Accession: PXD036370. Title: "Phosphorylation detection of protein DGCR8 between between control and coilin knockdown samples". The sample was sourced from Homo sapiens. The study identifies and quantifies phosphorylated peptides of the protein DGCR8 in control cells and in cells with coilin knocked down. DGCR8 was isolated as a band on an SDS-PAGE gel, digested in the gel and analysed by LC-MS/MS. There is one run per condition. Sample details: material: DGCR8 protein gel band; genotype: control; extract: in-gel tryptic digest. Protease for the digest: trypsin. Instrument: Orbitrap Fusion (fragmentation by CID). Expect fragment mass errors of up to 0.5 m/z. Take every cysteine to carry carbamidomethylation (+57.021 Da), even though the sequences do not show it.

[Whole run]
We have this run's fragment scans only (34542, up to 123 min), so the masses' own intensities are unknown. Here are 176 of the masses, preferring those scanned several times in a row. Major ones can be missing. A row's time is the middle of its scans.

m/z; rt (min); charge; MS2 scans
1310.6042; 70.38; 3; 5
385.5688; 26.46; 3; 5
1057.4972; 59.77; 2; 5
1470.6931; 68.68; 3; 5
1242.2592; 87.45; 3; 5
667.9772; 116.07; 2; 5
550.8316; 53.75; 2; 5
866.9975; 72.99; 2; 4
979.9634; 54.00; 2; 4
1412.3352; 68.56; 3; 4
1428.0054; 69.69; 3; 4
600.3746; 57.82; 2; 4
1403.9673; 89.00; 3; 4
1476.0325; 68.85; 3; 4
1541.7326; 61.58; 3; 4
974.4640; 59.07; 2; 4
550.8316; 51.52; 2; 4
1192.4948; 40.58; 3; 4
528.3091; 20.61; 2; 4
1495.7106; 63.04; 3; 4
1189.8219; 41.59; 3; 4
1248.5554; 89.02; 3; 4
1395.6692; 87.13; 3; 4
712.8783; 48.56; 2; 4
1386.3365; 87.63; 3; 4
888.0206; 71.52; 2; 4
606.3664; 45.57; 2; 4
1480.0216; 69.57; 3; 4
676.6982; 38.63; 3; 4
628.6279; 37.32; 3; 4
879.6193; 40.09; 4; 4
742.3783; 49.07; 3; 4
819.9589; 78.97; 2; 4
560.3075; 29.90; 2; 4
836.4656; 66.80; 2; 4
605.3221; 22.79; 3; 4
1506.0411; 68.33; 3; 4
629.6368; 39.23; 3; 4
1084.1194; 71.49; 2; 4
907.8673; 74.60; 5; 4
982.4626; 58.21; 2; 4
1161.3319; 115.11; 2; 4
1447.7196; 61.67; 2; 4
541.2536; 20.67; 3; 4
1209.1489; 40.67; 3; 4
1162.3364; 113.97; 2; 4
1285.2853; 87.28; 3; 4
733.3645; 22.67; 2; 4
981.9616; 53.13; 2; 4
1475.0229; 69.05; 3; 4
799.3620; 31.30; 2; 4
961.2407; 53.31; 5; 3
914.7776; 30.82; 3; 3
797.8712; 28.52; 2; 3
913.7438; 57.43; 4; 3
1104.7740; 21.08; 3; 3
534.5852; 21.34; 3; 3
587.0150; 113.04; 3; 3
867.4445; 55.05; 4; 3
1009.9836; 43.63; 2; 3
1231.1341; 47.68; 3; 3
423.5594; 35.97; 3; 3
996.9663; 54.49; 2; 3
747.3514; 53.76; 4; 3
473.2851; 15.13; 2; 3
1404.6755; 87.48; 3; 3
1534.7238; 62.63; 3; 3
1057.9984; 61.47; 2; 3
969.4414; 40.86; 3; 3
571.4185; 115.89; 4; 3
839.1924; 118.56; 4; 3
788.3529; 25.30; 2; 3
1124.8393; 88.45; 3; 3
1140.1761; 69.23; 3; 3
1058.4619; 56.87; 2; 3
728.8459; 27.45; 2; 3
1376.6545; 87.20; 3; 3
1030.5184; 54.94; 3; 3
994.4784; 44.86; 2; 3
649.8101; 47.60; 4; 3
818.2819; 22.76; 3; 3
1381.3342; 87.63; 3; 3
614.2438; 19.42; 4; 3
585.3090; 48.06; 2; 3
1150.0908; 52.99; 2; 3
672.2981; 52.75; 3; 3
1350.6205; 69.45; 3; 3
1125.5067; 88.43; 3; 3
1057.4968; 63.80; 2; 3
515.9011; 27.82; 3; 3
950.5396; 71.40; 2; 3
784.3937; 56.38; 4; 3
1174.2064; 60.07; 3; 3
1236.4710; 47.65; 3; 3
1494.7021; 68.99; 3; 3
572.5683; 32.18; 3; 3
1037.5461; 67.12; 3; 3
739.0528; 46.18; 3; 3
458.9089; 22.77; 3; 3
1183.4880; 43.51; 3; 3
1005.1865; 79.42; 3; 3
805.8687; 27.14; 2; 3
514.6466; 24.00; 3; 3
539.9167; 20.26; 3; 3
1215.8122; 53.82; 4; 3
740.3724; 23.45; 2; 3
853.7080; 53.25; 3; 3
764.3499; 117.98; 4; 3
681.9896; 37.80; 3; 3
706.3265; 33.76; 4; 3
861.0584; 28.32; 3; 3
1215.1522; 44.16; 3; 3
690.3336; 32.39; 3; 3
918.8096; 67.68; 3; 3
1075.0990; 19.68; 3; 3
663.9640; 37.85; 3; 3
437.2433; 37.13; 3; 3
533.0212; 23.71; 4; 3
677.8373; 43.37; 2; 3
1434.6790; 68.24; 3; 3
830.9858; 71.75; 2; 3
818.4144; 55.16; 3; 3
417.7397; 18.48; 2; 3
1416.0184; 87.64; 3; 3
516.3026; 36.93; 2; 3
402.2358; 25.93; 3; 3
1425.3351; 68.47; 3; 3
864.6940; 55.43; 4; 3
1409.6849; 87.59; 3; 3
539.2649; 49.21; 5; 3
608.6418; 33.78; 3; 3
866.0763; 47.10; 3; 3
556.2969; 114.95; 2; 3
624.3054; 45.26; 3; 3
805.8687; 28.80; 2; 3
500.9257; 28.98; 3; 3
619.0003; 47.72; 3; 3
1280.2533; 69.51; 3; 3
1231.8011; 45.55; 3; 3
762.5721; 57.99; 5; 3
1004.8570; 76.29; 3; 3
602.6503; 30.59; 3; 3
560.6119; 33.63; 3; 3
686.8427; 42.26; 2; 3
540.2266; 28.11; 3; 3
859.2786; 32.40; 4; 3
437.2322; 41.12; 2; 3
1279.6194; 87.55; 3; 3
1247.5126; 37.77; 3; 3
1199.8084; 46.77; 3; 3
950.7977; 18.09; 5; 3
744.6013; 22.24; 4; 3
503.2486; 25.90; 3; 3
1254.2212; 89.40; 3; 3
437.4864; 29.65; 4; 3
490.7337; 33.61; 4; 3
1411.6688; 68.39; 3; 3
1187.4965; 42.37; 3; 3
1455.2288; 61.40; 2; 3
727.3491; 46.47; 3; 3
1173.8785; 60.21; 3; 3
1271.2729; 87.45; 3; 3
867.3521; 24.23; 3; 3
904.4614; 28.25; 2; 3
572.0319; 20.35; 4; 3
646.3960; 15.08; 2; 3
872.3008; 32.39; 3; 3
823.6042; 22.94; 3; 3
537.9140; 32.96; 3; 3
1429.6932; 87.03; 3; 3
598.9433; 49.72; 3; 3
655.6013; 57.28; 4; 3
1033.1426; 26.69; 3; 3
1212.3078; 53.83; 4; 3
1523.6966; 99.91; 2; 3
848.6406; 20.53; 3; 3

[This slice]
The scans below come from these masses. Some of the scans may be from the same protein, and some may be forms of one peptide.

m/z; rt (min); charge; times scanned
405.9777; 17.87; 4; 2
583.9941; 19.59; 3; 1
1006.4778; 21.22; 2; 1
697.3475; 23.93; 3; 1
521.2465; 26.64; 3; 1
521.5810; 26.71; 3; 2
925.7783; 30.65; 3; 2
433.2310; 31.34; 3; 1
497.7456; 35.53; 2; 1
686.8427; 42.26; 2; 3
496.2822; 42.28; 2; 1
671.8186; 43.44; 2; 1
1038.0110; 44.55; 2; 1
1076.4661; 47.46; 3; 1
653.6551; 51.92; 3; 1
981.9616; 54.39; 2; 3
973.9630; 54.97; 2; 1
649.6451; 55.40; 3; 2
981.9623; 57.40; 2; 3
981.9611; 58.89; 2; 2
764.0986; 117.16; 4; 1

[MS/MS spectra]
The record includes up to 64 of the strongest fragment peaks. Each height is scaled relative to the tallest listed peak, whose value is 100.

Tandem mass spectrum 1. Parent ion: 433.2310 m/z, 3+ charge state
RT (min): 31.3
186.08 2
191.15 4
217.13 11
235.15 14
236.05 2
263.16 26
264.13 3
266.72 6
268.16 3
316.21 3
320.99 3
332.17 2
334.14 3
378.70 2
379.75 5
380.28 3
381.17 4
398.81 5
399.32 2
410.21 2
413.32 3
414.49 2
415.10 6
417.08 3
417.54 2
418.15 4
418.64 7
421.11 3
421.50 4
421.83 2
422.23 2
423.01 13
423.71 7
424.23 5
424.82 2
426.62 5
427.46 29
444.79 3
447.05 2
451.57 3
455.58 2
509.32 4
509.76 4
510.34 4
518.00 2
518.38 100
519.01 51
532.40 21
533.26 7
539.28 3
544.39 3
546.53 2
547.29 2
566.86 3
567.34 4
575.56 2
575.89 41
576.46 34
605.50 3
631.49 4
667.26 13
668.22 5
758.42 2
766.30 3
Rank 1: LYQFDVSLANK
Confidence: 90%
Runners-up: none
From: Protein BNIP5 (BNIP5, P0C671)
Annotated peaks: y3 at 332.17 | b9(2+) at 519.01 | y5 at 532.40 | y5 isotope at 533.26 | b10(2+) at 576.46 | y6 at 631.49 | b5 at 667.26 | b5 isotope at 668.22 | b6 at 766.30

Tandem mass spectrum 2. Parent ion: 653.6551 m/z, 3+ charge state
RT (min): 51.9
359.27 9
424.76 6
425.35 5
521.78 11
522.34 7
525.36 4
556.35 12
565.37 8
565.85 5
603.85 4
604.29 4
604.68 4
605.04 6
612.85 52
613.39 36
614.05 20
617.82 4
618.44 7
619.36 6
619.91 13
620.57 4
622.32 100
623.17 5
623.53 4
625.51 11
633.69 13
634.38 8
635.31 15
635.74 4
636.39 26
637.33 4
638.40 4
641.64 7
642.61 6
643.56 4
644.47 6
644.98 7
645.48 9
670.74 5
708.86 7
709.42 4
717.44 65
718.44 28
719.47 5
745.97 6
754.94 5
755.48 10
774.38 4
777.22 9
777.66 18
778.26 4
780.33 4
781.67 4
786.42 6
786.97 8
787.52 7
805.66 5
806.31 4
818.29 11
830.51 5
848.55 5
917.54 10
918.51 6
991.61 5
Rank 1: unidentified

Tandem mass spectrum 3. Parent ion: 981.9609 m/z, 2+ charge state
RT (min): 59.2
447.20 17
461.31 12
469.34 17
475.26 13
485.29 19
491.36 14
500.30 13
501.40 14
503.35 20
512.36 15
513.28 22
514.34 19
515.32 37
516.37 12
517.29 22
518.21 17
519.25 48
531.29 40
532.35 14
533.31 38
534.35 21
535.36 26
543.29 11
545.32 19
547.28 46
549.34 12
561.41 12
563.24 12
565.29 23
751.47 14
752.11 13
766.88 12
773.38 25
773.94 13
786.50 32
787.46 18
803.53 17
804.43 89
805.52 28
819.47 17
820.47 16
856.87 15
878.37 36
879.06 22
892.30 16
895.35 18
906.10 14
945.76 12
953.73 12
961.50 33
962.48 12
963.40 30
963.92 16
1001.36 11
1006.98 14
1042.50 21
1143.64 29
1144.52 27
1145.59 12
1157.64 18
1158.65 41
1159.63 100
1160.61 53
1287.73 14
Rank 1: M(ox)SIVASAQP(ox)GGEPLCTVDV
Confidence: 35%
Runners-up: none
From: Microprocessor complex subunit DGCR8 (DGCR8, Q8WYQ5), if the peptide is right
Annotated peaks: b4 at 447.20 | b5-H2O at 500.30 | b8-H2O at 786.50 | y7 at 803.53 | b8 at 804.43 | b8 isotope at 805.52 | b12-NH3 at 1143.64 | y11 at 1159.63 | y12 at 1287.73

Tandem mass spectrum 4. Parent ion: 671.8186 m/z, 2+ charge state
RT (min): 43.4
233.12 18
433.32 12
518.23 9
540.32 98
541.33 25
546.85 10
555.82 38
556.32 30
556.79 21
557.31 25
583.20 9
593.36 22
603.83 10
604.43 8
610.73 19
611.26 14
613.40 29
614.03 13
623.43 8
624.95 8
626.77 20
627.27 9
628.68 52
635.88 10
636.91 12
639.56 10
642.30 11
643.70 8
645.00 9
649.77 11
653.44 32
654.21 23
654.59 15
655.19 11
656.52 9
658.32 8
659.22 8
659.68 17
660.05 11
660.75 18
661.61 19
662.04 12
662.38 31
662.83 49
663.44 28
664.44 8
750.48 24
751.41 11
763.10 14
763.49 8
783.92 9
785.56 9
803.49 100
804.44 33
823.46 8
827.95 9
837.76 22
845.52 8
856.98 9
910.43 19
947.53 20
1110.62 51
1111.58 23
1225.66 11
Rank 1: AQPGGEPLCTVDV
Confidence: 99%
Runners-up: none
From: Microprocessor complex subunit DGCR8 (DGCR8, Q8WYQ5)
Annotated peaks: y2 at 233.12 | y4 at 433.32 | b6 at 540.32 | b6 isotope at 541.33 | y5 at 593.36 | p-H2O(2+) at 662.83 | b8 at 750.48 | b8 isotope at 751.41 | y7 at 803.49 | y7 isotope at 804.44 | b9 at 910.43 | b11 at 1110.62 | b11 isotope at 1111.58 | b12 at 1225.66

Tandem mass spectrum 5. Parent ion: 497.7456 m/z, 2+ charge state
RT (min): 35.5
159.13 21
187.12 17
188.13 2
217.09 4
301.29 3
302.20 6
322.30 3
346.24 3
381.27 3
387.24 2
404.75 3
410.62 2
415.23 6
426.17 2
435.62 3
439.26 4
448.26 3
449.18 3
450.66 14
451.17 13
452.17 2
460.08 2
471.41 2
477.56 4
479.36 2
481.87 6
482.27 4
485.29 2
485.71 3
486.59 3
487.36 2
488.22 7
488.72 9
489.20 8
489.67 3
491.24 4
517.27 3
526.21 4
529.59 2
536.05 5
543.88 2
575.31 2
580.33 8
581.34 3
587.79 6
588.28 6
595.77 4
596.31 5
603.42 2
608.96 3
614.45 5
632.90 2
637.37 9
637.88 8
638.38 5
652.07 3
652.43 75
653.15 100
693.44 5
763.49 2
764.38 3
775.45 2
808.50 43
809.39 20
Rank 1: ETALEEFR
Confidence: 90%
Runners-up: none
From: Coiled-coil domain-containing protein 171 (CCDC171, Q6TFL3)
Annotated peaks: b3 at 302.20 | y2 at 322.30 | b4 at 415.23 | y3 at 451.17 | y3 isotope at 452.17 | p-H2O(2+) at 488.72 | b5-H2O at 526.21 | y4 at 580.33 | y4 isotope at 581.34 | y5 at 693.44 | y6 at 764.38

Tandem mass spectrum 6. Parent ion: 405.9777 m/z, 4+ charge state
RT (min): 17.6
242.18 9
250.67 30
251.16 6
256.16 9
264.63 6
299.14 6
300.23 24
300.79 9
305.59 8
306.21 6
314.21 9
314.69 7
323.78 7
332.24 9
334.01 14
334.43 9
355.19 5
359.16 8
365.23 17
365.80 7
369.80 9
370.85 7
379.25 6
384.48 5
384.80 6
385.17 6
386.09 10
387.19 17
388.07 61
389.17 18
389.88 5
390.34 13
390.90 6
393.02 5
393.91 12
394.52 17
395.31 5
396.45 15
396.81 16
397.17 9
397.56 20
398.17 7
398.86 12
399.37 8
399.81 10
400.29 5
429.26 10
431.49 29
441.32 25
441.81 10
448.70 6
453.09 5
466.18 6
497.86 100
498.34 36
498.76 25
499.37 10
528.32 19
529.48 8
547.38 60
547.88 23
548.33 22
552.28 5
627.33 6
Rank 1: GKDQVVILHHM(ox)LSK
Confidence: 35%
Runners-up: none
From: RNA cytidine acetyltransferase (NAT10, Q9H0A0), if the peptide is right
Annotated peaks: b6(2+) at 314.21 | b4 at 429.26 | y7(2+) or y11(3+) at 441.32 | y8(2+) at 497.86 | b5 at 528.32 | b5 isotope at 529.48 | y9(2+) at 547.38 | b6 at 627.33

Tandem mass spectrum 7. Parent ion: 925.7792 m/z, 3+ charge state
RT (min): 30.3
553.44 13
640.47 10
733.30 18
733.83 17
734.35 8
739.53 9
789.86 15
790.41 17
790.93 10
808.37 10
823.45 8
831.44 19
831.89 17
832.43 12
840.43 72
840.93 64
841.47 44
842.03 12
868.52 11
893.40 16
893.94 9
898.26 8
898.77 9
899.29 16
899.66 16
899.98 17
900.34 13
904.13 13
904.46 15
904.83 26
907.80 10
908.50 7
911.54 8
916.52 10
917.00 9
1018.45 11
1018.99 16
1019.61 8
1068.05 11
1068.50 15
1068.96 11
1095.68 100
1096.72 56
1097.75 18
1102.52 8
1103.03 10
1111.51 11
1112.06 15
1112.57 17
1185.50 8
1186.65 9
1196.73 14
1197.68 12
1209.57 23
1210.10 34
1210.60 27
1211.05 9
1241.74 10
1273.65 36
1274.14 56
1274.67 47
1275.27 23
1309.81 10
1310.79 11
Rank 1: MCKRNEFESVLALVAYYQMEHR at M+1
Confidence: 45%
Runners-up: none
From: NCK-interacting protein with SH3 domain (NCKIPSD, Q9NZQ3), if the peptide is right
Annotated peaks: b12(2+) at 733.30 | b13(2+) at 789.86 | y14(2+) at 840.43 | b8 at 1095.68 | b8 isotope at 1096.72 | b18(2+) at 1102.52 | y9 at 1196.73 | y9 isotope at 1197.68 | y10 at 1309.81

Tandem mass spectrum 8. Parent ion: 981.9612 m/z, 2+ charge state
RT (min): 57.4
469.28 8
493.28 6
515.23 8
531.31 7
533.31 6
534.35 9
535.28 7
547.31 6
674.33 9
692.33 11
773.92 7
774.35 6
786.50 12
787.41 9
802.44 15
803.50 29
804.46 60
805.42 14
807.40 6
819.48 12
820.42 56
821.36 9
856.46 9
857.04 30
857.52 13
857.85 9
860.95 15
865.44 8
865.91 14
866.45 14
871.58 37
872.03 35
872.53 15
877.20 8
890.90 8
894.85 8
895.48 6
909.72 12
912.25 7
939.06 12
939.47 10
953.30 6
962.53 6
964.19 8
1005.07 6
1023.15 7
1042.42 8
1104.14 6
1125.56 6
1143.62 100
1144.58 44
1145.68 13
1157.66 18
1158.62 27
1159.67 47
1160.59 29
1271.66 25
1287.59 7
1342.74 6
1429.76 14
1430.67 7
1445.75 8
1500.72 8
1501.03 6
Rank 1: M(diox)SIVASAQPGGEPLCTVDV
Confidence: 40%
Runners-up: none
From: Microprocessor complex subunit DGCR8 (DGCR8, Q8WYQ5), if the peptide is right
Annotated peaks: b5 at 534.35 | b7-H2O at 674.33 | b7 at 692.33 | b8-H2O at 802.44 | y7 at 803.50 | b8 at 820.42 | b8 isotope at 821.36 | y11-H2O at 1125.56 | y11 at 1143.62 | y11 isotope at 1144.58 | y12 at 1271.66 | y14 at 1429.76 | y14 isotope at 1430.67 | y15 at 1500.72

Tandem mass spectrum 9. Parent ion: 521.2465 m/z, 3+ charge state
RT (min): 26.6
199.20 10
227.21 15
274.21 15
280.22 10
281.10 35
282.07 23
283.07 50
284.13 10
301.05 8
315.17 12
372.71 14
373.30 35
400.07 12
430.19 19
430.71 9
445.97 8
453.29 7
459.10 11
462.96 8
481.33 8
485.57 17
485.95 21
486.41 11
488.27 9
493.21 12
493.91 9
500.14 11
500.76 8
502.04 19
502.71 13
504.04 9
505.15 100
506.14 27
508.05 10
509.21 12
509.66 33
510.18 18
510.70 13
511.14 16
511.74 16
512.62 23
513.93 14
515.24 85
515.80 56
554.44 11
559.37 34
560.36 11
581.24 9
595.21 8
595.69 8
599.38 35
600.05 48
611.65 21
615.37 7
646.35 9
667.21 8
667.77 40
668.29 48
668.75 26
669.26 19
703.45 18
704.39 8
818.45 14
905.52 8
Rank 1: ICHM(ox)VSDGSWVVR
Confidence: 99%
Runners-up: none
From: Integrator complex subunit 4 (INTS4, Q96HW7)
Annotated peaks: y2 or b2 at 274.21 | b6(2+) at 372.71 | y3 at 373.30 | b7(2+) at 430.19 | y8(2+) at 453.29 | b8(2+) at 459.10 | p-H2O(3+) at 515.24 | y4 at 559.37 | y4 isotope at 560.36 | b10(2+) at 595.21 | y5 at 646.35 | y6 at 703.45 | y6 isotope at 704.39 | y7 at 818.45 | y8 at 905.52

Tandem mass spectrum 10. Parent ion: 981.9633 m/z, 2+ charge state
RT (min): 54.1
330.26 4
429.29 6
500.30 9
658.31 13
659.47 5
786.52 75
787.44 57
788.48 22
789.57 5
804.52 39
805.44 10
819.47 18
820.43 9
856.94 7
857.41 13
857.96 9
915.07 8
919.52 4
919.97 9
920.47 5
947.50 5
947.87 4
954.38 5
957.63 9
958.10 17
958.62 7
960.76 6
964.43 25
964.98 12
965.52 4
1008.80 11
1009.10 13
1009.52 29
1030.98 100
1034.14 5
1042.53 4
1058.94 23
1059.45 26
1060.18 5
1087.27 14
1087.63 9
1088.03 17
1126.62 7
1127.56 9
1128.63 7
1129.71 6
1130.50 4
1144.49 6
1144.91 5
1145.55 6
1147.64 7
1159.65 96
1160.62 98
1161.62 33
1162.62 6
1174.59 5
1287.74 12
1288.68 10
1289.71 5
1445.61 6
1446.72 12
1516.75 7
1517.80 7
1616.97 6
Rank 1: M(ox)SIVASAQPGGEP(ox)LCTVDV
Confidence: 25%
Runners-up: none
From: Microprocessor complex subunit DGCR8 (DGCR8, Q8WYQ5), if the peptide is right
Annotated peaks: b3-H2O at 330.26 | b4-H2O at 429.29 | b5-H2O at 500.30 | b7-H2O at 658.31 | b7-H2O isotope at 659.47 | b8-H2O at 786.52 | b8 at 804.52 | b8 isotope at 805.44 | y7 at 819.47 | y7 isotope at 820.43 | b12-H2O at 1126.62 | b12-NH3 at 1127.56 | b12-NH3 isotope at 1128.63 | b12 at 1144.49 | y11 at 1159.65 | y12 at 1287.74 | y12 isotope at 1288.68 | y14 at 1445.61 | y15 at 1516.75 | y15 isotope at 1517.80

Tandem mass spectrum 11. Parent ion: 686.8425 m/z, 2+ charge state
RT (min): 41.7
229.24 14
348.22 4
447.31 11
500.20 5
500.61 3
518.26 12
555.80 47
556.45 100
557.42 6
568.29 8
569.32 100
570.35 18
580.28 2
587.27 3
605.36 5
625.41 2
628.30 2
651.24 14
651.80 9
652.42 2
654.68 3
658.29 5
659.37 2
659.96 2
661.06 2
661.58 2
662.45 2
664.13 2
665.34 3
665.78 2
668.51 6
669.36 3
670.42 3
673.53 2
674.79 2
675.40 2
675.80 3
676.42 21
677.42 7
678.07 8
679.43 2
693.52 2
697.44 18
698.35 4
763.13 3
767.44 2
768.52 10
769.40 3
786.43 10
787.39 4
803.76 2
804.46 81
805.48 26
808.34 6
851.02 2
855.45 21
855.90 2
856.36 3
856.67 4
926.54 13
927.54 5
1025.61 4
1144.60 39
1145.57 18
Rank 1: M(ox)SIVASAQPGGEPL
Confidence: 99%
Runners-up: none
From: Microprocessor complex subunit DGCR8 (DGCR8, Q8WYQ5)
Annotated peaks: y2 at 229.24 | b3 at 348.22 | b4 at 447.31 | b5 at 518.26 | y6 at 569.32 | y6 isotope at 570.35 | b6-H2O at 587.27 | b6 at 605.36 | b7 at 676.42 | b7 isotope at 677.42 | p-H2O(2+) at 678.07 | y7-H2O at 679.43 | y7 at 697.44 | y7 isotope at 698.35 | y8 at 768.52 | y8 isotope at 769.40 | b8-H2O at 786.43 | b8 at 804.46 | b8 isotope at 805.48 | y9 at 855.45 | y10 at 926.54 | y10 isotope at 927.54 | y11 at 1025.61 | b12 at 1144.60 | b12 isotope at 1145.57

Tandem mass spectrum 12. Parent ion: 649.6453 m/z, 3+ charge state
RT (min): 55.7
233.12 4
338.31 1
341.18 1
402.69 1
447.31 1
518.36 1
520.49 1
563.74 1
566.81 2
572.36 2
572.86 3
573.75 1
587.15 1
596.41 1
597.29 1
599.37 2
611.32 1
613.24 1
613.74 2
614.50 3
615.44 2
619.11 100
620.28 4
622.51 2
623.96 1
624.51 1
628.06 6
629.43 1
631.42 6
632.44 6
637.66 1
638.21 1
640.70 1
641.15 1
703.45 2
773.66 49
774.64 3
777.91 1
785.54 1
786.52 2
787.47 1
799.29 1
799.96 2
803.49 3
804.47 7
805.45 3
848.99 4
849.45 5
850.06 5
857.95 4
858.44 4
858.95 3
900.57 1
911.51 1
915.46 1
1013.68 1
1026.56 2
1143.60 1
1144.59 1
Rank 1: M(ox)SIVASAQPGGEPLCTVDV
Confidence: 90%
Runners-up: none
From: Microprocessor complex subunit DGCR8 (DGCR8, Q8WYQ5)
Annotated peaks: y2 at 233.12 | b12(2+) at 572.86 | b8-H2O at 786.52 | b8-H2O isotope at 787.47 | y7 at 803.49 | b8 at 804.47 | b8 isotope at 805.45 | b17-H2O(2+) at 848.99 | b17(2+) at 857.95

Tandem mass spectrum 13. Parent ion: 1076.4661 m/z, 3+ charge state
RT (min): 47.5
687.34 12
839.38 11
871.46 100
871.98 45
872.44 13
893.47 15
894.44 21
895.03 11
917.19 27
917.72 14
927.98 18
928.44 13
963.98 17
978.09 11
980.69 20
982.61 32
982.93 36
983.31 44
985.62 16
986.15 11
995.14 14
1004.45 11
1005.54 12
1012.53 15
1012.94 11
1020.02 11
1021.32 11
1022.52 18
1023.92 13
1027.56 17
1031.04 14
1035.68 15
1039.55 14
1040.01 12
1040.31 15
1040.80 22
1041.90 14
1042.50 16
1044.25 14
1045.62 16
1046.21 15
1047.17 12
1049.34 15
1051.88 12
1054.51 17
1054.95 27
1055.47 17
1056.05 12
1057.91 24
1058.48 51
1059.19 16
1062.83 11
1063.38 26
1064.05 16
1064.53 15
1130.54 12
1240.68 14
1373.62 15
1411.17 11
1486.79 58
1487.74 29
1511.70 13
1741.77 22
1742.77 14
Rank 1: IEREEEEEEEALPLDM(diox)MDEDDLQLM(ox)K
Confidence: 10%
Runners-up: IEREEEEEEEALPLDMM(diox)DEDDLQLM(ox)K, probability 10%; IEREEEEEEEALPLDM(diox)M(ox)DEDDLQLMK, probability 10%
The peaks do not settle the modification site.
From: Nucleolar complex protein 3 homolog (NOC3L, Q8WTT2), if the peptide is right
Annotated peaks for the first candidate: b11(2+) at 687.34 | y14(2+) at 871.46 | y15(2+) at 927.98 | b8 or b17-H2O(2+) at 1044.25 | b11 at 1373.62 | b23(2+) at 1411.17 | b12 at 1486.79 | b12 isotope at 1487.74 | y14 at 1741.77 | y14 isotope at 1742.77

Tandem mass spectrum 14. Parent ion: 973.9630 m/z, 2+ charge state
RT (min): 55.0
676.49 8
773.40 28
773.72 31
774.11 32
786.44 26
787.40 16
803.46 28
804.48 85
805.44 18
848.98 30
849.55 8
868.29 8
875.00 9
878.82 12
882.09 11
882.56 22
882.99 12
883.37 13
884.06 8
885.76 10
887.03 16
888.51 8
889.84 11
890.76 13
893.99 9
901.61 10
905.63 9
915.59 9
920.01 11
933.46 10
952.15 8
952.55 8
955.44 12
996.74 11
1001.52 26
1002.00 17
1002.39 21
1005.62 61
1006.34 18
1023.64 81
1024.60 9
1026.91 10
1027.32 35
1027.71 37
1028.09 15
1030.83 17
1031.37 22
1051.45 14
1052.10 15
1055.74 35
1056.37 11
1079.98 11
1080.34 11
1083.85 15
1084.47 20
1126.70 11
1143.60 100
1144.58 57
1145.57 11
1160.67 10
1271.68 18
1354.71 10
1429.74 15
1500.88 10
Against scan 11, the neutral mass is about 574.24 Da heavier. The peaks in common include scan 11's b7 and b8. Moved by the same mass: that scan's y2 to 803.46 (y7 here), y6 to 1143.60 (y11 here), y7 to 1271.68 (y12 here), y9 to 1429.74 (y14 here), y10 to 1500.88 (y15 here).
Rank 1: M(ox)SIVASAQPGGEPLCTVDV
Confidence: 90%
Runners-up: none
From: Microprocessor complex subunit DGCR8 (DGCR8, Q8WYQ5)
Annotated peaks: b7 at 676.49 | b8-H2O at 786.44 | y7 at 803.46 | b8 at 804.48 | b8 isotope at 805.44 | b9 at 901.61 | y11 at 1143.60 | y12 at 1271.68 | b14 at 1354.71 | y14 at 1429.74 | y15 at 1500.88

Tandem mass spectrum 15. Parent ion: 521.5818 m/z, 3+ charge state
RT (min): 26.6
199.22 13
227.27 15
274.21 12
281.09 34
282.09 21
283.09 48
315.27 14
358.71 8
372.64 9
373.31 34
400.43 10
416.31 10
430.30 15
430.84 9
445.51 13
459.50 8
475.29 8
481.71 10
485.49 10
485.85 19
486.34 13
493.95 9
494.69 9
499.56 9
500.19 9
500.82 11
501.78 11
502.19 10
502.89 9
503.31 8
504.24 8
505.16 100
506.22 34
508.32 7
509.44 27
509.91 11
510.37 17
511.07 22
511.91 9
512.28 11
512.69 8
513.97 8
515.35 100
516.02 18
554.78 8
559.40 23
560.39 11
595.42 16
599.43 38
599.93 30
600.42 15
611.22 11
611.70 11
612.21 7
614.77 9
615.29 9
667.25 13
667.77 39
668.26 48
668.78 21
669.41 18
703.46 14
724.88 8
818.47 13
Rank 1: ICHM(ox)VSDGSWVVR at M+1
Confidence: 85%
Runners-up: ICH(ox)MVSDGSWVVR at M+1, probability 10%
The peaks do not settle the modification site.
From: Integrator complex subunit 4 (INTS4, Q96HW7)
Annotated peaks for the first candidate: y2 or b2 at 274.21 | b6(2+) at 372.64 | y3 at 373.31 | b7(2+) or y11(3+) at 430.30 | b9(2+) at 502.19 | p-H2O(3+) at 515.35 | y4 at 559.40 | y4 isotope at 560.39 | b10(2+) at 595.42 | y6 at 703.46 | y12(2+) at 724.88 | y7 at 818.47

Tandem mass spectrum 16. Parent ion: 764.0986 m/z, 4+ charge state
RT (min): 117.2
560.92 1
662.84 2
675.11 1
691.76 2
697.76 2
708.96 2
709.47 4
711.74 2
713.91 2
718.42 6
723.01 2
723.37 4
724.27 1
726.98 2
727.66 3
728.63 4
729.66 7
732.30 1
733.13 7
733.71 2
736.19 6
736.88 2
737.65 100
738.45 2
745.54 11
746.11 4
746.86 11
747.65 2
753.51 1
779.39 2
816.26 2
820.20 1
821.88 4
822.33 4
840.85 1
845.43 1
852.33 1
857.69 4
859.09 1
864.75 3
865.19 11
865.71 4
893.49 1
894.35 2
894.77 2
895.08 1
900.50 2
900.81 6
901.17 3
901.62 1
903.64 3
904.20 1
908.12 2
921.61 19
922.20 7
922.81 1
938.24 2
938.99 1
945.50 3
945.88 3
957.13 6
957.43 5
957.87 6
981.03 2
Rank 1: not identified

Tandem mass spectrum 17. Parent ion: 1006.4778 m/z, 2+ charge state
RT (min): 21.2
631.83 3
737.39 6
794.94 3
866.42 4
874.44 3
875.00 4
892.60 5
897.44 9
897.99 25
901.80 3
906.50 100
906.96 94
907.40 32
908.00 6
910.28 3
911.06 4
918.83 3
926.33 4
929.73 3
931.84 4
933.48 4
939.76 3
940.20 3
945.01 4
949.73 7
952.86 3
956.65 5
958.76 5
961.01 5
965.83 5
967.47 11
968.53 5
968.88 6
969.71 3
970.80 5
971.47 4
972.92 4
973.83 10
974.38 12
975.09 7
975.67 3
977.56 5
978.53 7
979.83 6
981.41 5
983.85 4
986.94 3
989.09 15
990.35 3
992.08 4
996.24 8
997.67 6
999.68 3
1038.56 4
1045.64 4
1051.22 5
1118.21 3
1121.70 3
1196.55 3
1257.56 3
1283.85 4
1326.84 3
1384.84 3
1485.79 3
Rank 1: TVPGATTTSSAATETM(ox)ENVK
Confidence: 90%
Runners-up: none
From: Transcription initiation factor TFIID subunit 4 (TAF4, O00268)
Annotated peaks: y6 at 737.39 | y7 at 866.42 | y18-H2O(2+) at 897.44 | y18(2+) at 906.50 | y8 at 967.47 | y8 isotope at 968.53 | b11 at 974.38 | y9 at 1038.56 | b12 at 1045.64 | y11 at 1196.55 | b14-H2O at 1257.56 | y14 at 1485.79

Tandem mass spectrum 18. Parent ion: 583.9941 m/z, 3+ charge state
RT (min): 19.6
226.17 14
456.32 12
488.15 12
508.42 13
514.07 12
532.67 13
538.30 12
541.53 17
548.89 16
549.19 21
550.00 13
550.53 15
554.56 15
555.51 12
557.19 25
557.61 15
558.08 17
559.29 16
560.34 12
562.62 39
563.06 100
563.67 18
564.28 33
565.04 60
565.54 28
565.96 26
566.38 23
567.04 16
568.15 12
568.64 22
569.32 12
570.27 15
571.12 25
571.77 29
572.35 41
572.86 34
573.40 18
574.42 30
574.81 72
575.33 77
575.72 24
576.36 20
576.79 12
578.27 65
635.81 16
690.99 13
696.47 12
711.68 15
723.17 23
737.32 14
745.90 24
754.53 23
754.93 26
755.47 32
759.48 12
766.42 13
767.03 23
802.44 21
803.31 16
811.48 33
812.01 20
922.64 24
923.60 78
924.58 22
Rank 1: KLLQM(ox)QPAQHGEIIK
Confidence: 90%
Runners-up: none
From: AP-3 complex subunit beta-1 (AP3B1, O00203) (or a close relative)
Annotated peaks: p-H2O(3+) at 578.27 | y6 at 696.47 | b13(2+) or y13-H2O(2+) at 745.90 | y13(2+) at 754.93 | b14(2+) or y14-H2O(2+) at 802.44 | y14(2+) at 811.48

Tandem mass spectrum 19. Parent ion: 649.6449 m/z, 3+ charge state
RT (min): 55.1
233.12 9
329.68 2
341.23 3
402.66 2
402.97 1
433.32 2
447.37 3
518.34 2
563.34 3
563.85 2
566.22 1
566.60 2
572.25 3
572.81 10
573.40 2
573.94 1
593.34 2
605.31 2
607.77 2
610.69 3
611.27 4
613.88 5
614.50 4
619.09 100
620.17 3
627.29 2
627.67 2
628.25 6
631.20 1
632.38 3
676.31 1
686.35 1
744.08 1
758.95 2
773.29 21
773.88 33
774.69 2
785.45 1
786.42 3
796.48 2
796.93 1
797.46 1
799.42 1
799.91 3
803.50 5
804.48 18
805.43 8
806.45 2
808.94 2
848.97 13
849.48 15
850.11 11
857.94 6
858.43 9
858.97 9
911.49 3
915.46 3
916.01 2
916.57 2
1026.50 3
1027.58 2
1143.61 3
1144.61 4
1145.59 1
The same precursor as scan 12. The peaks in common include scan 12's b8, b12(2+), b17(2+), y2 and y7.
Rank 1: M(ox)SIVASAQPGGEPLCTVDV
Confidence: 90%
Runners-up: none
From: Microprocessor complex subunit DGCR8 (DGCR8, Q8WYQ5)
Annotated peaks: y2 at 233.12 | y4 at 433.32 | b4 at 447.37 | b5 at 518.34 | b12(2+) at 572.81 | y5 at 593.34 | b6 at 605.31 | b8-H2O at 786.42 | y7 at 803.50 | b8 at 804.48 | b8 isotope at 805.43 | b17-H2O(2+) at 848.97 | b17(2+) at 857.94 | y11 at 1143.61 | b12 at 1144.61 | b12 isotope at 1145.59

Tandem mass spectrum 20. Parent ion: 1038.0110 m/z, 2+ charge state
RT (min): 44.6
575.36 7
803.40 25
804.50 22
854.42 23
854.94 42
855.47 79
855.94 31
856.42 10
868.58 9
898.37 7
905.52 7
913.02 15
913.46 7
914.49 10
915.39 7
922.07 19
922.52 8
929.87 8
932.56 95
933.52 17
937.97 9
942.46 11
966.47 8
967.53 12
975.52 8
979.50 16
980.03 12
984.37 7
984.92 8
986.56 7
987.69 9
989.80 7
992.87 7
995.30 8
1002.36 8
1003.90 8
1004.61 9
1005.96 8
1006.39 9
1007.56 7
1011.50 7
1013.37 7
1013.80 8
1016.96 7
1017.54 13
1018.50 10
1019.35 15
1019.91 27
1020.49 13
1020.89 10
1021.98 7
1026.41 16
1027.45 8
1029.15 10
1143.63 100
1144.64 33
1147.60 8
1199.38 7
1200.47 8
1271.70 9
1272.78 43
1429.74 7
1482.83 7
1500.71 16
Compared with scan 19, the neutral mass is about 128.09 Da heavier. Shared peaks include scan 19's y7 and y11. Moved by the same mass, divided by the ion's charge: scan 19's b12 to 1272.78 (b13 here), b17(2+) to 922.07 (b18(2+) here).
Rank 1: KM(ox)SIVASAQPGGEPLCTVDV
Confidence: 99%
Runners-up: none
From: Microprocessor complex subunit DGCR8 (DGCR8, Q8WYQ5)
Annotated peaks: y7 at 803.40 | b8 at 804.50 | y8-H2O or b9-H2O at 914.49 | b18(2+) at 922.07 | b9 or y8 at 932.56 | b19(2+) at 979.50 | b10-H2O at 1011.50 | p-H2O(2+) at 1029.15 | y11 at 1143.63 | y11 isotope at 1144.64 | y12 at 1271.70 | b13 at 1272.78 | y14 at 1429.74 | b15 at 1482.83 | y15 at 1500.71

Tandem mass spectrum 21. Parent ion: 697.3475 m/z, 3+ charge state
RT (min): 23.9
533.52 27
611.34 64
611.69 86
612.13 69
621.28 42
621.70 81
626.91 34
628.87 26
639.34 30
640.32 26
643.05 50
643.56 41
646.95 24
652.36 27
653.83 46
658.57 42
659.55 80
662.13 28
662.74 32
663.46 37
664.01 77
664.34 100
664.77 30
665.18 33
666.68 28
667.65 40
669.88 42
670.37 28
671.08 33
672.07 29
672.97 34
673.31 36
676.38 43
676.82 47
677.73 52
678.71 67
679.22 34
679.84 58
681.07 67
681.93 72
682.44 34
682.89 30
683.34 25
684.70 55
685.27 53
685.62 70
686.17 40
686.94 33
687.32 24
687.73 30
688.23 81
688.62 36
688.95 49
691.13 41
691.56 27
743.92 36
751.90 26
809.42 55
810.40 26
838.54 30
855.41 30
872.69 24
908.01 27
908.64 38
Rank 1: LPHSGEAQLSGTM(ox)AM(ox)TVVTK
Confidence: 60%
Runners-up: none
From: Phosphofurin acidic cluster sorting protein 1 (PACS1, Q6VY07), if the peptide is right
Annotated peaks: b6 at 621.28 | b13(2+) at 663.46 | b17(2+) at 872.69

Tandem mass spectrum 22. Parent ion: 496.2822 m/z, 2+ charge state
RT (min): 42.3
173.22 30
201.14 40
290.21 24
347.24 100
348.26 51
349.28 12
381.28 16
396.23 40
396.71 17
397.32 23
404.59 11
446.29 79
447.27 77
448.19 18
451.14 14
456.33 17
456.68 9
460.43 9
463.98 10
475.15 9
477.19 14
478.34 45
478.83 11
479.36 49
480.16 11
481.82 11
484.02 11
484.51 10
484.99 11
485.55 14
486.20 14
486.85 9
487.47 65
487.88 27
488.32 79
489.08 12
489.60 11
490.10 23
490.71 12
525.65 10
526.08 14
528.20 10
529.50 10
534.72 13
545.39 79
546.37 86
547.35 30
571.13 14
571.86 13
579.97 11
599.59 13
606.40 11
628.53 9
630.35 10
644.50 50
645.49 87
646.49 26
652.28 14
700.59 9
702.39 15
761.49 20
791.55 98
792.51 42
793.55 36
Rank 1: SLFVVVGDR
Confidence: 99%
Runners-up: none
From: RNA cytidine acetyltransferase (NAT10, Q9H0A0)
Annotated peaks: a2 at 173.22 | b2 at 201.14 | y2 at 290.21 | y3 at 347.24 | y7(2+) at 396.23 | y4 at 446.29 | p-H2O(2+) at 487.47 | y5 at 545.39 | b5 at 546.37 | b5 isotope at 547.35 | y6 at 644.50 | b6 at 645.49 | b6 isotope at 646.49 | b7 at 702.39 | y7 at 791.55 | y7 isotope at 792.51

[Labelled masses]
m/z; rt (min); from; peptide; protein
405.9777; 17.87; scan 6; GKDQVVILHHM(ox)LSK (only a guess); NAT10, if the peptide is right
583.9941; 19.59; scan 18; KLLQM(ox)QPAQHGEIIK; AP3B1 (or a close relative)
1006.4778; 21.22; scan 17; TVPGATTTSSAATETM(ox)ENVK; TAF4
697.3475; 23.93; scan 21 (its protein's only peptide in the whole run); LPHSGEAQLSGTM(ox)AM(ox)TVVTK (uncertain); PACS1, if the peptide is right (rests on one peptide)
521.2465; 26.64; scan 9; ICHM(ox)VSDGSWVVR; INTS4
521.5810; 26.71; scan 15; ICHM(ox)VSDGSWVVR at M+1 (site uncertain); INTS4
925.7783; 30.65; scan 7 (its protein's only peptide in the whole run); MCKRNEFESVLALVAYYQMEHR at M+1 (only a guess); NCKIPSD, if the peptide is right (rests on one peptide)
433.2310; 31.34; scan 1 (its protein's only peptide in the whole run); LYQFDVSLANK; BNIP5 (rests on one peptide)
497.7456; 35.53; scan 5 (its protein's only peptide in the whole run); ETALEEFR; CCDC171 (rests on one peptide)
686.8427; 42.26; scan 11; M(ox)SIVASAQPGGEPL; DGCR8
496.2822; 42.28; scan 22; SLFVVVGDR; NAT10
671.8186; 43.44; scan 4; AQPGGEPLCTVDV; DGCR8
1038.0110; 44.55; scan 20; KM(ox)SIVASAQPGGEPLCTVDV; DGCR8
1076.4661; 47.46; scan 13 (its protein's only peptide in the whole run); IEREEEEEEEALPLDM(diox)MDEDDLQLM(ox)K (only a guess); NOC3L, if the peptide is right (rests on one peptide)
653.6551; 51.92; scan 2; unassigned; -
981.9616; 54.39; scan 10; M(ox)SIVASAQPGGEP(ox)LCTVDV (only a guess); DGCR8, if the peptide is right
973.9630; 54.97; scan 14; M(ox)SIVASAQPGGEPLCTVDV; DGCR8
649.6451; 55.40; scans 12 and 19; M(ox)SIVASAQPGGEPLCTVDV; DGCR8
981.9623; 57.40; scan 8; M(diox)SIVASAQPGGEPLCTVDV (only a guess); DGCR8, if the peptide is right
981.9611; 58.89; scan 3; M(ox)SIVASAQP(ox)GGEPLCTVDV (only a guess); DGCR8, if the peptide is right
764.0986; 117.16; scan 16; unassigned; -

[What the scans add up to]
- Scans 4, 11, 12, 14, 19 and 20: 4 peptides of Microprocessor complex subunit DGCR8 (DGCR8, Q8WYQ5). These scans cover residues 754-773 of its 773 residues. Scans 3, 8 and 10 may belong here too.